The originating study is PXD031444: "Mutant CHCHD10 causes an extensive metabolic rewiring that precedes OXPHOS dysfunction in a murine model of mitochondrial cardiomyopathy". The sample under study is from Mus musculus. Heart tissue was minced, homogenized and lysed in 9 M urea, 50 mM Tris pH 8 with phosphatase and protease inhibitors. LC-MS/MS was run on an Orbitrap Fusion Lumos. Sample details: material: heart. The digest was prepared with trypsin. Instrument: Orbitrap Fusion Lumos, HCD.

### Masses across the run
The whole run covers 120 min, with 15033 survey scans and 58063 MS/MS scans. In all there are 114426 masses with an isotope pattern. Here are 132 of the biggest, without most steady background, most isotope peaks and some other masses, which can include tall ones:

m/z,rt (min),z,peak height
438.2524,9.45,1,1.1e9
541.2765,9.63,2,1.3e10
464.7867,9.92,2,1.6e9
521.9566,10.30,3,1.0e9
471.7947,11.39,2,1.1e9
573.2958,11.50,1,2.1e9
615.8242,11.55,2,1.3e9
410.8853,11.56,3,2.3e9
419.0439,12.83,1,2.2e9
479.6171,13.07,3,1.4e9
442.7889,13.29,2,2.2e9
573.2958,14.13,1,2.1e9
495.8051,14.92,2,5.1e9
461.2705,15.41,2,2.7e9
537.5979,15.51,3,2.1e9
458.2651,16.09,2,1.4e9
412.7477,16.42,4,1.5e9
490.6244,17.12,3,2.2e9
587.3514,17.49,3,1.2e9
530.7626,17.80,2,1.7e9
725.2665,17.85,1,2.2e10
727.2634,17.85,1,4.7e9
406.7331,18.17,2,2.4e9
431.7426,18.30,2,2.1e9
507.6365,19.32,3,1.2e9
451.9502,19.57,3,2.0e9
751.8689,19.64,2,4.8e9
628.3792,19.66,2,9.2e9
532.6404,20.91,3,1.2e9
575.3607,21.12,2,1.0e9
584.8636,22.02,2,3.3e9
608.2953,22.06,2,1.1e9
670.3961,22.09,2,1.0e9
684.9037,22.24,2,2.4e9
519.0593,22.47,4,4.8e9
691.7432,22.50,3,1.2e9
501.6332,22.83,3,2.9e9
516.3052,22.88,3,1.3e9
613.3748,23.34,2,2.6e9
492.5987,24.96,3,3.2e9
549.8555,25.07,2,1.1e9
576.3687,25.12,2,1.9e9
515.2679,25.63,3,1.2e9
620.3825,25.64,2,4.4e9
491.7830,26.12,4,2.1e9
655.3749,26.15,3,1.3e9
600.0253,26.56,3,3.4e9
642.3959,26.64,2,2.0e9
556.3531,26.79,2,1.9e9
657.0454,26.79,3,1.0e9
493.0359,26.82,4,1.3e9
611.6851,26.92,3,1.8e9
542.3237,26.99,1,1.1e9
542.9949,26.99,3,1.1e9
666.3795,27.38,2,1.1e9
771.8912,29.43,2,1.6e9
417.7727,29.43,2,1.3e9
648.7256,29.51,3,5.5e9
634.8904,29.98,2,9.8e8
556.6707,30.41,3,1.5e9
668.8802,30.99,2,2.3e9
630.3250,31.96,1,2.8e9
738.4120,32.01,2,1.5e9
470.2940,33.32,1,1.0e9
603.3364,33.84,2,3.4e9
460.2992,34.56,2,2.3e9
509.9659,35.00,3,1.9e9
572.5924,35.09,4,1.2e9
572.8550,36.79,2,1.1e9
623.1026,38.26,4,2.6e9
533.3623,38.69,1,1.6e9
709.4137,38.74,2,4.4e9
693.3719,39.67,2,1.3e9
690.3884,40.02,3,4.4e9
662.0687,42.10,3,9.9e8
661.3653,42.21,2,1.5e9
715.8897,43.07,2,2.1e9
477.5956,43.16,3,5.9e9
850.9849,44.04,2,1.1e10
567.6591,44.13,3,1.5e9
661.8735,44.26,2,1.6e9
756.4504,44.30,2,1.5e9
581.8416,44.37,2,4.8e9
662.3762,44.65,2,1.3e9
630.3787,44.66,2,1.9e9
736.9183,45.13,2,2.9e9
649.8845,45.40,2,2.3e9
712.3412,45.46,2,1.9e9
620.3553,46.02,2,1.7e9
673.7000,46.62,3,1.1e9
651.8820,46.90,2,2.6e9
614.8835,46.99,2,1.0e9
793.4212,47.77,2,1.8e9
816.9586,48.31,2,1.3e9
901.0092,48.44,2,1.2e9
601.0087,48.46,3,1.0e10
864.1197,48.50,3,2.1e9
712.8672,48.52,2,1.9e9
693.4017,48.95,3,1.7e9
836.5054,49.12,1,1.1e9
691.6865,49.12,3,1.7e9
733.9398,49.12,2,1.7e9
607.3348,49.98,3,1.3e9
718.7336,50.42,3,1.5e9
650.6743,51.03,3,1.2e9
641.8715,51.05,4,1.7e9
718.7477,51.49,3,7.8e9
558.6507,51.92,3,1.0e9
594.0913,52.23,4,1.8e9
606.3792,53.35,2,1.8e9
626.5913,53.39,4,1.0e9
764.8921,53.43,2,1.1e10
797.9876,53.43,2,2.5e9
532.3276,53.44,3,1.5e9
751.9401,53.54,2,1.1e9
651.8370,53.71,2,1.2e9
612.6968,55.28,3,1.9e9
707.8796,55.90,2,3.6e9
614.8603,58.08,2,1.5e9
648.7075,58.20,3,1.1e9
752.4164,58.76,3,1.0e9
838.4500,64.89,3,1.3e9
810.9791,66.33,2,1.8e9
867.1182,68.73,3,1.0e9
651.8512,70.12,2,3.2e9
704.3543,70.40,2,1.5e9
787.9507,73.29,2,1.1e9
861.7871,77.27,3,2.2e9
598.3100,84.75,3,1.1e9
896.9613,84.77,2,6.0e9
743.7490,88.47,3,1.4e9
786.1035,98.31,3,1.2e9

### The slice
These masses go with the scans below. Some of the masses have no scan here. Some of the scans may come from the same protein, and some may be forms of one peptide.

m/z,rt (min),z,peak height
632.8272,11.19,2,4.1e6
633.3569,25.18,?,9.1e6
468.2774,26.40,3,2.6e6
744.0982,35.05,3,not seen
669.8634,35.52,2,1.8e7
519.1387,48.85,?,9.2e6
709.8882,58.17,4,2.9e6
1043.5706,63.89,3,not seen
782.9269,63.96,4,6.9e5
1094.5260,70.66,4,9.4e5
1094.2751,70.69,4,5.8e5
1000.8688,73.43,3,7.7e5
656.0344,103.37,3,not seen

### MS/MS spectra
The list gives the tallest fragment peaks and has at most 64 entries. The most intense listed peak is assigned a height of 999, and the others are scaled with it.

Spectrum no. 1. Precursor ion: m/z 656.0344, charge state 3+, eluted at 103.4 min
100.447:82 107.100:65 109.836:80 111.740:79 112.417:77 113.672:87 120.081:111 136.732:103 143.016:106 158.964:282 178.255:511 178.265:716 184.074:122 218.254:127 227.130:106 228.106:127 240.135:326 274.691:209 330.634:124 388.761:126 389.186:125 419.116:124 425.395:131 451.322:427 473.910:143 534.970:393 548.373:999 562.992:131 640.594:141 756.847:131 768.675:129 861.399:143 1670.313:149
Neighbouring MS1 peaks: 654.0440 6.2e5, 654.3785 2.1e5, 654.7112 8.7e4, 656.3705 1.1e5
Ranked matches: not identified

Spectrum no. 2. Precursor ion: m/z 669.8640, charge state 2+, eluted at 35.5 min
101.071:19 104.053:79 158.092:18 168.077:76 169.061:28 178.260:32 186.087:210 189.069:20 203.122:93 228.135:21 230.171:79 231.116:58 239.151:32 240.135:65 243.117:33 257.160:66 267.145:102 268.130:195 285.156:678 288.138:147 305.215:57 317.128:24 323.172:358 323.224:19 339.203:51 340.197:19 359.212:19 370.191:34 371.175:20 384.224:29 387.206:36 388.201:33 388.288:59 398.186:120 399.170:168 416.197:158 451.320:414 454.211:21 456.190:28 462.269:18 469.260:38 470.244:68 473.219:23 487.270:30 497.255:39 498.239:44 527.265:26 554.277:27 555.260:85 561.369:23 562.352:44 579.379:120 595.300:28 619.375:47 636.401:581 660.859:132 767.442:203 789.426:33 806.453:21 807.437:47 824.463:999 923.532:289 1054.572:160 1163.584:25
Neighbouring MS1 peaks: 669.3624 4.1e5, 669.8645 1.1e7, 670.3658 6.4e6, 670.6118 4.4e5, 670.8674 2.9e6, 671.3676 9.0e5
Ranked matches: {"(+42.01)-MPGAGVFWK(+304.21)": "40%", "anything else": "60%"}
Source protein: BCL2 modifying factor (Bmf, A2AV75), if the peptide is right
What each peak is:
101.071 19 unknown
104.053 79 Imm-M
158.092 18 unknown
168.077 76 unknown
169.061 28 unknown
178.260 32 unknown
186.087 210 internal GAG
189.069 20 unknown
203.122 93 unknown
228.135 21 internal AGV
230.171 79 unknown
231.116 58 unknown
239.151 32 unknown
240.135 65 unknown
243.117 33 a2+
257.160 66 unknown
267.145 102 unknown
268.130 195 unknown
285.156 678 internal GAGV
288.138 147 unknown
305.215 57 intact tag
317.128 24 unknown
323.172 358 unknown
323.224 19 unknown
339.203 51 unknown
340.197 19 unknown
359.212 19 unknown
370.191 34 unknown
371.175 20 a4+
384.224 29 unknown
387.206 36 unknown
388.201 33 unknown
388.288 59 unknown
398.186 120 unknown
399.170 168 b4+
416.197 158 unknown
451.320 414 y1+
454.211 21 unknown
456.190 28 b5+
462.269 18 y5-NH3++
469.260 38 unknown
470.244 68 unknown
473.219 23 unknown
487.270 30 unknown
497.255 39 unknown
498.239 44 unknown
527.265 26 a6+
554.277 27 unknown
555.260 85 b6+
561.369 23 unknown
562.352 44 unknown
579.379 120 unknown
595.300 28 unknown
619.375 47 unknown
636.401 581 unknown
660.859 132 precursor-H2O++
767.442 203 y3-NH3+
789.426 33 unknown
806.453 21 unknown
807.437 47 unknown
824.463 999 unknown
923.532 289 y5-NH3+
1054.572 160 unknown
1163.584 25 unknown

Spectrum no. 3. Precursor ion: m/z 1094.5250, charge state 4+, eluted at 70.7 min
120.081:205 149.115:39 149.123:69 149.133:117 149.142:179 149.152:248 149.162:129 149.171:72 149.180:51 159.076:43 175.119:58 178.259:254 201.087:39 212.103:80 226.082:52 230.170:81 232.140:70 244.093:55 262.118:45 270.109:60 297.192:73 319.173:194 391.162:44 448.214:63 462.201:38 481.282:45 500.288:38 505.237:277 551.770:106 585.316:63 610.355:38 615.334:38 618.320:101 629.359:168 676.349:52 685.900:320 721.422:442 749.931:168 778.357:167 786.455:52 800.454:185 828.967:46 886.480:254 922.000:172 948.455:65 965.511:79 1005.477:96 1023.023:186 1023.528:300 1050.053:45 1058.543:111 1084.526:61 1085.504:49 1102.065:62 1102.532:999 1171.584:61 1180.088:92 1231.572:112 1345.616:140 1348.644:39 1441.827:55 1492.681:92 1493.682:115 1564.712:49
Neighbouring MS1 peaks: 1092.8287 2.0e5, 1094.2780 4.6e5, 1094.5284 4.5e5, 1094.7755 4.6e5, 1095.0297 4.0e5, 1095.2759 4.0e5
Ranked matches: {"(+304.21)-TK(+304.21)GC(+57.02)TTLAGTGDASDASSSFAESAFNEPGGLC(+57.02)IGESGR via the M+1 peak": "98%"}
Source protein: NHL repeat-containing protein 2 (Nhlrc2, Q8BZW8)
What each peak is:
120.081 205 Imm-F
149.115 39 unknown
149.123 69 unknown
149.133 117 unknown
149.142 179 unknown
149.152 248 unknown
149.162 129 unknown
149.171 72 unknown
149.180 51 unknown
159.076 43 internal GT
175.119 58 y1+
178.259 254 unknown
201.087 39 internal AE
212.103 80 internal PGG
226.082 52 internal NE-H2O
230.170 81 unknown
232.140 70 y2+
244.093 55 internal NE
262.118 45 internal FN
270.109 60 unknown
297.192 73 unknown
319.173 194 y3+
391.162 44 internal FNE
448.214 63 y4+
462.201 38 internal AFNE
481.282 45 unknown
500.288 38 unknown
505.237 277 y5+
551.770 106 y11++
585.316 63 unknown
610.355 38 unknown
615.334 38 unknown
618.320 101 y6+
629.359 168 b6++
676.349 52 unknown
685.900 320 b7++
721.422 442 b8++
749.931 168 b9++
778.357 167 y7+
786.455 52 unknown
800.454 185 b10++
828.967 46 b11++
886.480 254 b12++
922.000 172 b13++
948.455 65 y9+
965.511 79 b14++
1005.477 96 y10+
1023.023 186 b15++
1023.528 300 b15++ 13C
1050.053 45 unknown
1058.543 111 b16++
1084.526 61 y11-H2O+
1085.504 49 y11-NH3+
1102.065 62 b17++
1102.532 999 y11+
1171.584 61 unknown
1180.088 92 b19-H2O++
1231.572 112 y12+
1345.616 140 y13+
1348.644 39 unknown
1441.827 55 b8+
1492.681 92 y14+
1493.682 115 y14+ 13C
1564.712 49 unknown

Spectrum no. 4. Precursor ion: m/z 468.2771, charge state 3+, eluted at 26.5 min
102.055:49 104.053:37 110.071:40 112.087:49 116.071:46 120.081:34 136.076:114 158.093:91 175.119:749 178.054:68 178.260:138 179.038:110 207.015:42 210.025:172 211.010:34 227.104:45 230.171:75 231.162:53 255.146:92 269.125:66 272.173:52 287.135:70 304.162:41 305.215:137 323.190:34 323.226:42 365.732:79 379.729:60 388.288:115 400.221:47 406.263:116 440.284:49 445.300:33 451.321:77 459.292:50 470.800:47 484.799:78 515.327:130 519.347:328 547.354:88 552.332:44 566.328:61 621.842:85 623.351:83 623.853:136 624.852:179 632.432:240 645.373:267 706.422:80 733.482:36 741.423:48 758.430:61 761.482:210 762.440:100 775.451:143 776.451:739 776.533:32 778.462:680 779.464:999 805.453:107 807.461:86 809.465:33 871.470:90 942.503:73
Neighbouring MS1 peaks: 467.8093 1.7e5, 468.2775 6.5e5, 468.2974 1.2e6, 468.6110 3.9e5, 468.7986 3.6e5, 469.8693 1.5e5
Ranked matches: {"(+304.21)-RAPEPLYPR": "99%"}
Source protein: DnaJ homolog subfamily B member 5 (Dnajb5, O89114)
What each peak is:
102.055 49 Imm-E
104.053 37 unknown
110.071 40 unknown
112.087 49 Imm-R-NH3
116.071 46 unknown
120.081 34 unknown
136.076 114 Imm-Y
158.093 91 y1-NH3+
175.119 749 y1+
178.054 68 unknown
178.260 138 unknown
179.038 110 unknown
207.015 42 unknown
210.025 172 unknown
211.010 34 unknown
227.104 45 unknown
230.171 75 unknown
231.162 53 b1++
255.146 92 y2-NH3+
269.125 66 unknown
272.173 52 y2+
287.135 70 unknown
304.162 41 unknown
305.215 137 intact tag
323.190 34 y5++
323.226 42 unknown
365.732 79 unknown
379.729 60 b4++
388.288 115 unknown
400.221 47 unknown
406.263 116 unknown
440.284 49 unknown
445.300 33 unknown
451.321 77 unknown
459.292 50 unknown
470.800 47 unknown
484.799 78 b6++
515.327 130 b2-NH3+
519.347 328 unknown
547.354 88 unknown
552.332 44 unknown
566.328 61 b7++
621.842 85 unknown
623.351 83 unknown
623.853 136 unknown
624.852 179 unknown
632.432 240 unknown
645.373 267 y5+
706.422 80 unknown
733.482 36 unknown
741.423 48 b4-NH3+
758.430 61 unknown
761.482 210 unknown
762.440 100 unknown
775.451 143 unknown
776.451 739 unknown
776.533 32 unknown
778.462 680 unknown
779.464 999 unknown
805.453 107 unknown
807.461 86 unknown
809.465 33 unknown
871.470 90 y7+
942.503 73 y8+

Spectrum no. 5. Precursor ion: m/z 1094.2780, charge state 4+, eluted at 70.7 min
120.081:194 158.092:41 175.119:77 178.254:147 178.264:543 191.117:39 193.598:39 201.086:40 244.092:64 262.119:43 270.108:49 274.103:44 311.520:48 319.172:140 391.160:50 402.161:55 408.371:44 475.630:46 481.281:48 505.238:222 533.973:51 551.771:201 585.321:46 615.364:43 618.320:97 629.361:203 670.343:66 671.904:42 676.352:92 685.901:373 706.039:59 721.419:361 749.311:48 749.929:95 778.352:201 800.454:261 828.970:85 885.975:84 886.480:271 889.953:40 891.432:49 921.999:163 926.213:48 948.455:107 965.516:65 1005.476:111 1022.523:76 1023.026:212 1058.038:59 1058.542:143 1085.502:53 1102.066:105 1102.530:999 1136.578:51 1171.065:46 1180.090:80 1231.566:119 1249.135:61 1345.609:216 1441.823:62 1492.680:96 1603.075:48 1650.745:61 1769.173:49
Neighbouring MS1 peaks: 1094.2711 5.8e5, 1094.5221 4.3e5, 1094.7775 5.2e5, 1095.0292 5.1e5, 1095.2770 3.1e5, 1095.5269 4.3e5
Ranked matches: {"(+304.21)-TK(+304.21)GC(+57.02)TTLAGTGDASDASSSFAESAFNEPGGLC(+57.02)IGESGR": "99%"}
Source protein: NHL repeat-containing protein 2 (Nhlrc2, Q8BZW8)
What each peak is:
120.081 194 Imm-F
158.092 41 y1-NH3+
175.119 77 y1+
178.254 147 unknown
178.264 543 unknown
191.117 39 unknown
193.598 39 unknown
201.086 40 internal AE
244.092 64 internal NE
262.119 43 internal FN
270.108 49 unknown
274.103 44 internal TGD
311.520 48 unknown
319.172 140 y3+
391.160 50 internal FNE
402.161 55 unknown
408.371 44 unknown
475.630 46 unknown
481.281 48 unknown
505.238 222 y5+
533.973 51 unknown
551.771 201 y11++
585.321 46 unknown
615.364 43 unknown
618.320 97 y6+
629.361 203 b6++
670.343 66 unknown
671.904 42 unknown
676.352 92 unknown
685.901 373 b7++
706.039 59 unknown
721.419 361 b8++
749.311 48 unknown
749.929 95 b9++
778.352 201 y7+
800.454 261 b10++
828.970 85 b11++
885.975 84 unknown
886.480 271 b12++
889.953 40 unknown
891.432 49 y8+
921.999 163 b13++
926.213 48 unknown
948.455 107 y9+
965.516 65 b14++
1005.476 111 y10+
1022.523 76 unknown
1023.026 212 b15++
1058.038 59 unknown
1058.542 143 b16++
1085.502 53 y11-NH3+
1102.066 105 b17++
1102.530 999 y11+
1136.578 51 b18-H2O++
1171.065 46 unknown
1180.090 80 b19-H2O++
1231.566 119 y12+
1249.135 61 unknown
1345.609 216 y13+
1441.823 62 b8+
1492.680 96 y14+
1603.075 48 unknown
1650.745 61 y16+
1769.173 49 unknown

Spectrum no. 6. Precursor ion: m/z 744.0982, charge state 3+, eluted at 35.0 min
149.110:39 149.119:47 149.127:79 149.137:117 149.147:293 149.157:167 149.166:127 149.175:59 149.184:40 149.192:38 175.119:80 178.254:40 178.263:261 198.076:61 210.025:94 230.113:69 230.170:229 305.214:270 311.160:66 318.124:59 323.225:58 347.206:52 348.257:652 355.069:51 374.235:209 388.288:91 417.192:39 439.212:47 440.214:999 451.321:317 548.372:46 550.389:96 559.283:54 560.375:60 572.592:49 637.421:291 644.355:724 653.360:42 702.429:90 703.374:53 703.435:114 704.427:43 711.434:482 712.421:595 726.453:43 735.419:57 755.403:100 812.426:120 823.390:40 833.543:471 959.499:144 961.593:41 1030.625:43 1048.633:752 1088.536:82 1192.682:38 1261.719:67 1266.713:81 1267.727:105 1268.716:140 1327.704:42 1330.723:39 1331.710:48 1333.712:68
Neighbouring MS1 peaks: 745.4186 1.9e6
Ranked matches: unknown

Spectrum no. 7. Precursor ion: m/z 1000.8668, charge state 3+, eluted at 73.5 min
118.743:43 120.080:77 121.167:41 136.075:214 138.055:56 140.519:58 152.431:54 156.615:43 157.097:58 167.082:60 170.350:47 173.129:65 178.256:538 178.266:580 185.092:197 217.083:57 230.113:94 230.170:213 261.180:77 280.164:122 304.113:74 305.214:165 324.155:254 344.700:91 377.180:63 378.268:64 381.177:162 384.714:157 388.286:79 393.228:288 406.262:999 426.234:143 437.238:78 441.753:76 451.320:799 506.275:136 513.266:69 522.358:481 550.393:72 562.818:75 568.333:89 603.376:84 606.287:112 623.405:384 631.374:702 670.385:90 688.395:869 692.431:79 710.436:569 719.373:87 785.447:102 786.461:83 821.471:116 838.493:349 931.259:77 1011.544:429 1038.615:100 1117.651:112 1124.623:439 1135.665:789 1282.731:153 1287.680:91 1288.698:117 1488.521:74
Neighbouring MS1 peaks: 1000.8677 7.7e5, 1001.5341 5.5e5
Ranked matches: {"(+304.21)-TPQGPPEIYSDTQFPSLQSTAK(+304.21)": "99%"}
Source protein: Protein CDV3 (Cdv3, Q4VAA2)
What each peak is:
118.743 43 unknown
120.080 77 Imm-F
121.167 41 unknown
136.075 214 Imm-Y
138.055 56 unknown
140.519 58 unknown
152.431 54 unknown
156.615 43 unknown
157.097 58 internal PS-CO
167.082 60 internal PS-H2O
170.350 47 unknown
173.129 65 unknown
178.256 538 unknown
178.266 580 unknown
185.092 197 internal PS
217.083 57 internal DT
230.113 94 internal TQ
230.170 213 unknown
261.180 77 unknown
280.164 122 unknown
304.113 74 internal SDT
305.214 165 intact tag
324.155 254 internal PPE
344.700 91 unknown
377.180 63 internal TQF
378.268 64 a1+
381.177 162 internal GPPE
384.714 157 unknown
388.286 79 unknown
393.228 288 unknown
406.262 999 b1+
426.234 143 internal PSLQ
437.238 78 internal PPEI
441.753 76 unknown
451.320 799 y1+
506.275 136 unknown
513.266 69 internal PSLQS
522.358 481 y2+
550.393 72 unknown
562.818 75 unknown
568.333 89 y8++
603.376 84 a3+
606.287 112 internal PQGPPE
623.405 384 y3+
631.374 702 b3+
670.385 90 b4-H2O+
688.395 869 b4+
692.431 79 y4-H2O+
710.436 569 y4+
719.373 87 unknown
785.447 102 b5+
786.461 83 unknown
821.471 116 y5-NH3+
838.493 349 y5+
931.259 77 unknown
1011.544 429 b7+
1038.615 100 y7+
1117.651 112 y8-H2O+
1124.623 439 b8+
1135.665 789 y8+
1282.731 153 y9+
1287.680 91 b9+
1288.698 117 unknown
1488.521 74 unknown

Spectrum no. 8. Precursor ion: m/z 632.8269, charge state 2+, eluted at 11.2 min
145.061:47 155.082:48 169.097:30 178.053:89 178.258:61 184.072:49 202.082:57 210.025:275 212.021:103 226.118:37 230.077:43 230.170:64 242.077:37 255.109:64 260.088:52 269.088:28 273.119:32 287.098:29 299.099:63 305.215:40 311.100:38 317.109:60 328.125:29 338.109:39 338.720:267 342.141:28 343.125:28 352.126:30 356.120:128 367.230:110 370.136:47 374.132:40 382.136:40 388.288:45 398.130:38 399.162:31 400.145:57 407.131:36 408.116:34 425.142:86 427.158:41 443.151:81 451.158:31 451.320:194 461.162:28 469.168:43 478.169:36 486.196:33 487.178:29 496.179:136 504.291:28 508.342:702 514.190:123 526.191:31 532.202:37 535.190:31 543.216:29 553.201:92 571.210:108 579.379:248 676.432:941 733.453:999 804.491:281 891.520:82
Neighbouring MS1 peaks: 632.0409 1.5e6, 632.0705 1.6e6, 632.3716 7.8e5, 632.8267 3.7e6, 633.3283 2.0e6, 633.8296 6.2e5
Ranked matches: {"SGDGGSAGPAGK(+304.21)": "99%"}
Source protein: Protein CDV3 (Cdv3, Q4VAA2)
What each peak is:
145.061 47 b2+
155.082 48 internal GP
169.097 30 internal PA
178.053 89 unknown
178.258 61 unknown
184.072 49 internal GGS-H2O
202.082 57 internal GGS
210.025 275 unknown
212.021 103 unknown
226.118 37 internal AGP
230.077 43 internal GDG
230.170 64 unknown
242.077 37 b3-H2O+
255.109 64 unknown
260.088 52 b3+
269.088 28 unknown
273.119 32 internal GGSA
287.098 29 internal GDGG
299.099 63 b4-H2O+
305.215 40 intact tag
311.100 38 unknown
317.109 60 b4+
328.125 29 unknown
338.109 39 unknown
338.720 267 unknown
342.141 28 unknown
343.125 28 unknown
352.126 30 unknown
356.120 128 b5-H2O+
367.230 110 unknown
370.136 47 unknown
374.132 40 b5+
382.136 40 unknown
388.288 45 unknown
398.130 38 unknown
399.162 31 unknown
400.145 57 unknown
407.131 36 unknown
408.116 34 unknown
425.142 86 unknown
427.158 41 unknown
443.151 81 b6-H2O+
451.158 31 unknown
451.320 194 y1+
461.162 28 b6+
469.168 43 unknown
478.169 36 unknown
486.196 33 unknown
487.178 29 unknown
496.179 136 unknown
504.291 28 unknown
508.342 702 y2+
514.190 123 b7-H2O+
526.191 31 unknown
532.202 37 b7+
535.190 31 unknown
543.216 29 unknown
553.201 92 unknown
571.210 108 b8-H2O+
579.379 248 y3+
676.432 941 y4+
733.453 999 y5+
804.491 281 y6+
891.520 82 y7+

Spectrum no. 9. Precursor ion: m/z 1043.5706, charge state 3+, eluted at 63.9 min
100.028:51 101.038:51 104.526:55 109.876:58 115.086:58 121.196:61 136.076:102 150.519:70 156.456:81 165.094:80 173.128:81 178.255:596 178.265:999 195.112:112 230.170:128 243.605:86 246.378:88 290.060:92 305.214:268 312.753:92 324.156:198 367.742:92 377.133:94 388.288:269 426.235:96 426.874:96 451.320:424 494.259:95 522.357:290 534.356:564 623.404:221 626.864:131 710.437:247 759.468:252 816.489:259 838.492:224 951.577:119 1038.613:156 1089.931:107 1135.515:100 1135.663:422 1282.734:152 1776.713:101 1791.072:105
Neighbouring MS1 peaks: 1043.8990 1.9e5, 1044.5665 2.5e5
Compared with scan 7, this peptide measures about 128.11 Da heavier. Shared peaks include scan 7's y1+, y2+, y3+, y4+, y5+, y7+, y8+ and y9+. Shifted by that mass: scan 7's b3+ to 759.468 (b4+ here), b4+ to 816.489 (b5+ here).
Ranked matches: {"K(+304.21)TPQGPPEIYSDTQFPSLQSTAK(+304.21)": "98%"}
Source protein: Protein CDV3 (Cdv3, Q4VAA2)
What each peak is:
100.028 51 unknown
101.038 51 unknown
104.526 55 unknown
109.876 58 unknown
115.086 58 unknown
121.196 61 unknown
136.076 102 Imm-Y
150.519 70 unknown
156.456 81 unknown
165.094 80 unknown
173.128 81 unknown
178.255 596 unknown
178.265 999 unknown
195.112 112 internal PP
230.170 128 unknown
243.605 86 unknown
246.378 88 unknown
290.060 92 unknown
305.214 268 intact tag
312.753 92 unknown
324.156 198 internal PPE
367.742 92 unknown
377.133 94 unknown
388.288 269 unknown
426.235 96 internal PSLQ
426.874 96 unknown
451.320 424 y1+
494.259 95 unknown
522.357 290 y2+
534.356 564 b2+
623.404 221 y3+
626.864 131 b9++
710.437 247 y4+
759.468 252 b4+
816.489 259 b5+
838.492 224 y5+
951.577 119 y6+
1038.613 156 y7+
1089.931 107 unknown
1135.515 100 unknown
1135.663 422 y8+
1282.734 152 y9+
1776.713 101 unknown
1791.072 105 unknown

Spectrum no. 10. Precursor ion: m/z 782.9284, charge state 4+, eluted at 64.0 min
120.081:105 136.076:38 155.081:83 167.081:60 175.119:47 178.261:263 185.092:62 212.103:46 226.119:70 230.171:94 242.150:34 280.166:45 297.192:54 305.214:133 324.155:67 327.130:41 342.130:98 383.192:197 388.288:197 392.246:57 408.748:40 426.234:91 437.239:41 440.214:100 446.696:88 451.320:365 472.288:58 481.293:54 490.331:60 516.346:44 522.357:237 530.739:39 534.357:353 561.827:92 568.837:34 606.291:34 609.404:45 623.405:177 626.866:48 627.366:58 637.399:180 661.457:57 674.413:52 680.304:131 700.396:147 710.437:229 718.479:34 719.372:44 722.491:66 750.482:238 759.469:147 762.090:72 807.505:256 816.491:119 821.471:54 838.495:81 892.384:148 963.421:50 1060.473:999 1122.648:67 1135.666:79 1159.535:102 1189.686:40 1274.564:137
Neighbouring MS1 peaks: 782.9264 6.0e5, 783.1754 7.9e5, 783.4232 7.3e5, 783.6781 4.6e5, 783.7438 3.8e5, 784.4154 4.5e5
The same neutral mass as scan 9, at another charge and at about the same time. Recurring here: scan 9's b5+, b9++, y1+, y2+, y3+, y4+, y5+ and y8+.
Ranked matches: {"K(+304.21)TPQGPPEIYSDTQFPSLQSTAK(+304.21)": "85%", "(+304.21)-KTPQGPPEIYSDTQFPSLQSTAK(+304.21)": "5%"}
The fragments leave the site open.
Source protein: Protein CDV3 (Cdv3, Q4VAA2)
What each peak is under the best match:
120.081 105 Imm-F
136.076 38 Imm-Y
155.081 83 unknown
167.081 60 unknown
175.119 47 unknown
178.261 263 unknown
185.092 62 unknown
212.103 46 unknown
226.119 70 unknown
230.171 94 unknown
242.150 34 unknown
280.166 45 unknown
297.192 54 unknown
305.214 133 intact tag
324.155 67 internal PPE
327.130 41 unknown
342.130 98 unknown
383.192 197 unknown
388.288 197 unknown
392.246 57 unknown
408.748 40 b5++
426.234 91 internal PSLQ
437.239 41 internal PPEI
440.214 100 unknown
446.696 88 unknown
451.320 365 y1+
472.288 58 unknown
481.293 54 unknown
490.331 60 unknown
516.346 44 b2-H2O+
522.357 237 y2+
530.739 39 unknown
534.357 353 b2+
561.827 92 unknown
568.837 34 unknown
606.291 34 internal PQGPPE
609.404 45 unknown
623.405 177 y3+
626.866 48 b9++
627.366 58 b9++ 13C
637.399 180 unknown
661.457 57 unknown
674.413 52 unknown
680.304 131 unknown
700.396 147 unknown
710.437 229 y4+
718.479 34 unknown
719.372 44 unknown
722.491 66 unknown
750.482 238 unknown
759.469 147 b4+
762.090 72 unknown
807.505 256 unknown
816.491 119 b5+
821.471 54 y5-NH3+
838.495 81 y5+
892.384 148 unknown
963.421 50 unknown
1060.473 999 unknown
1122.648 67 unknown
1135.666 79 y8+
1159.535 102 unknown
1189.686 40 unknown
1274.564 137 unknown

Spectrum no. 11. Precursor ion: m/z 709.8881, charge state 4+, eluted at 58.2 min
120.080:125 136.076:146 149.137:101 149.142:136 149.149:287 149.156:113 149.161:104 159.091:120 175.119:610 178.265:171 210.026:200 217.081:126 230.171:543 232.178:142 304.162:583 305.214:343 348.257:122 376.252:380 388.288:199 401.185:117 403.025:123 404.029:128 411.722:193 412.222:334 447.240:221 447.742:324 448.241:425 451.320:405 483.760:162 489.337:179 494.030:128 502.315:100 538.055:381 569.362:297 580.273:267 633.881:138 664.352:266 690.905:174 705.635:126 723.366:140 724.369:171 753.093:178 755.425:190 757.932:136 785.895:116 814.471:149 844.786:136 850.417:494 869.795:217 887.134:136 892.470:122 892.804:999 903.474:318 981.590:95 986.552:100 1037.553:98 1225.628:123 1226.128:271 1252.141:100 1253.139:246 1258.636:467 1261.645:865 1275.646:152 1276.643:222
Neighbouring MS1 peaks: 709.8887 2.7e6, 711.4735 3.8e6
Ranked matches: {"(+304.21)-AITK(+304.21)DENEWK(+304.21)EFEQ(+0.98)R": "99%"}
Source protein: Protein CDV3 (Cdv3, Q4VAA2)
What each peak is:
120.080 125 Imm-F
136.076 146 unknown
149.137 101 unknown
149.142 136 unknown
149.149 287 unknown
149.156 113 unknown
149.161 104 unknown
159.091 120 Imm-W
175.119 610 y1+
178.265 171 unknown
210.026 200 unknown
217.081 126 unknown
230.171 543 unknown
232.178 142 unknown
304.162 583 y2+
305.214 343 intact tag
348.257 122 a1+
376.252 380 b1+
388.288 199 unknown
401.185 117 unknown
403.025 123 unknown
404.029 128 unknown
411.722 193 unknown
412.222 334 unknown
447.240 221 unknown
447.742 324 unknown
448.241 425 unknown
451.320 405 unknown
483.760 162 unknown
489.337 179 b2+
494.030 128 unknown
502.315 100 unknown
538.055 381 unknown
569.362 297 b5++
580.273 267 y4+
633.881 138 b6++
664.352 266 y7++
690.905 174 b7++
705.635 126 precursor-NH3++++
723.366 140 unknown
724.369 171 unknown
753.093 178 b11+++
755.425 190 b8++
757.932 136 unknown
785.895 116 y9++
814.471 149 unknown
844.786 136 unknown
850.417 494 y10++
869.795 217 unknown
887.134 136 unknown
892.470 122 unknown
892.804 999 unknown
903.474 318 unknown
981.590 95 unknown
986.552 100 unknown
1037.553 98 unknown
1225.628 123 unknown
1226.128 271 unknown
1252.141 100 unknown
1253.139 246 unknown
1258.636 467 unknown
1261.645 865 unknown
1275.646 152 unknown
1276.643 222 unknown

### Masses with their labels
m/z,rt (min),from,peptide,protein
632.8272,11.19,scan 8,SGDGGSAGPAGK(+304.21),Cdv3
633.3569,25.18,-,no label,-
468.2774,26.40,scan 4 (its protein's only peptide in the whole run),(+304.21)-RAPEPLYPR,Dnajb5 (rests on one peptide)
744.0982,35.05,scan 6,no label,-
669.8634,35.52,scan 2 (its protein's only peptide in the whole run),(+42.01)-MPGAGVFWK(+304.21) (only a guess),"Bmf, if the peptide is right (rests on one peptide)"
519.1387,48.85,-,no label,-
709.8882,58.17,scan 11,(+304.21)-AITK(+304.21)DENEWK(+304.21)EFEQ(+0.98)R,Cdv3
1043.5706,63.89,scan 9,K(+304.21)TPQGPPEIYSDTQFPSLQSTAK(+304.21),Cdv3
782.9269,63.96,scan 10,K(+304.21)TPQGPPEIYSDTQFPSLQSTAK(+304.21) (site uncertain),Cdv3
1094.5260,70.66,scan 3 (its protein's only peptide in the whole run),(+304.21)-TK(+304.21)GC(+57.02)TTLAGTGDASDASSSFAESAFNEPGGLC(+57.02)IGESGR via the M+1 peak,Nhlrc2 (rests on one peptide)
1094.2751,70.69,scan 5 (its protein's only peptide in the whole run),(+304.21)-TK(+304.21)GC(+57.02)TTLAGTGDASDASSSFAESAFNEPGGLC(+57.02)IGESGR,Nhlrc2 (rests on one peptide)
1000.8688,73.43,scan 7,(+304.21)-TPQGPPEIYSDTQFPSLQSTAK(+304.21),Cdv3
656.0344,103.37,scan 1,no label,-

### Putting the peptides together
- Scans 7, 8, 9, 10 and 11: 4 peptides of Protein CDV3 (Cdv3, Q4VAA2). These scans cover residues 90-116 and 204-226 of its 281 residues.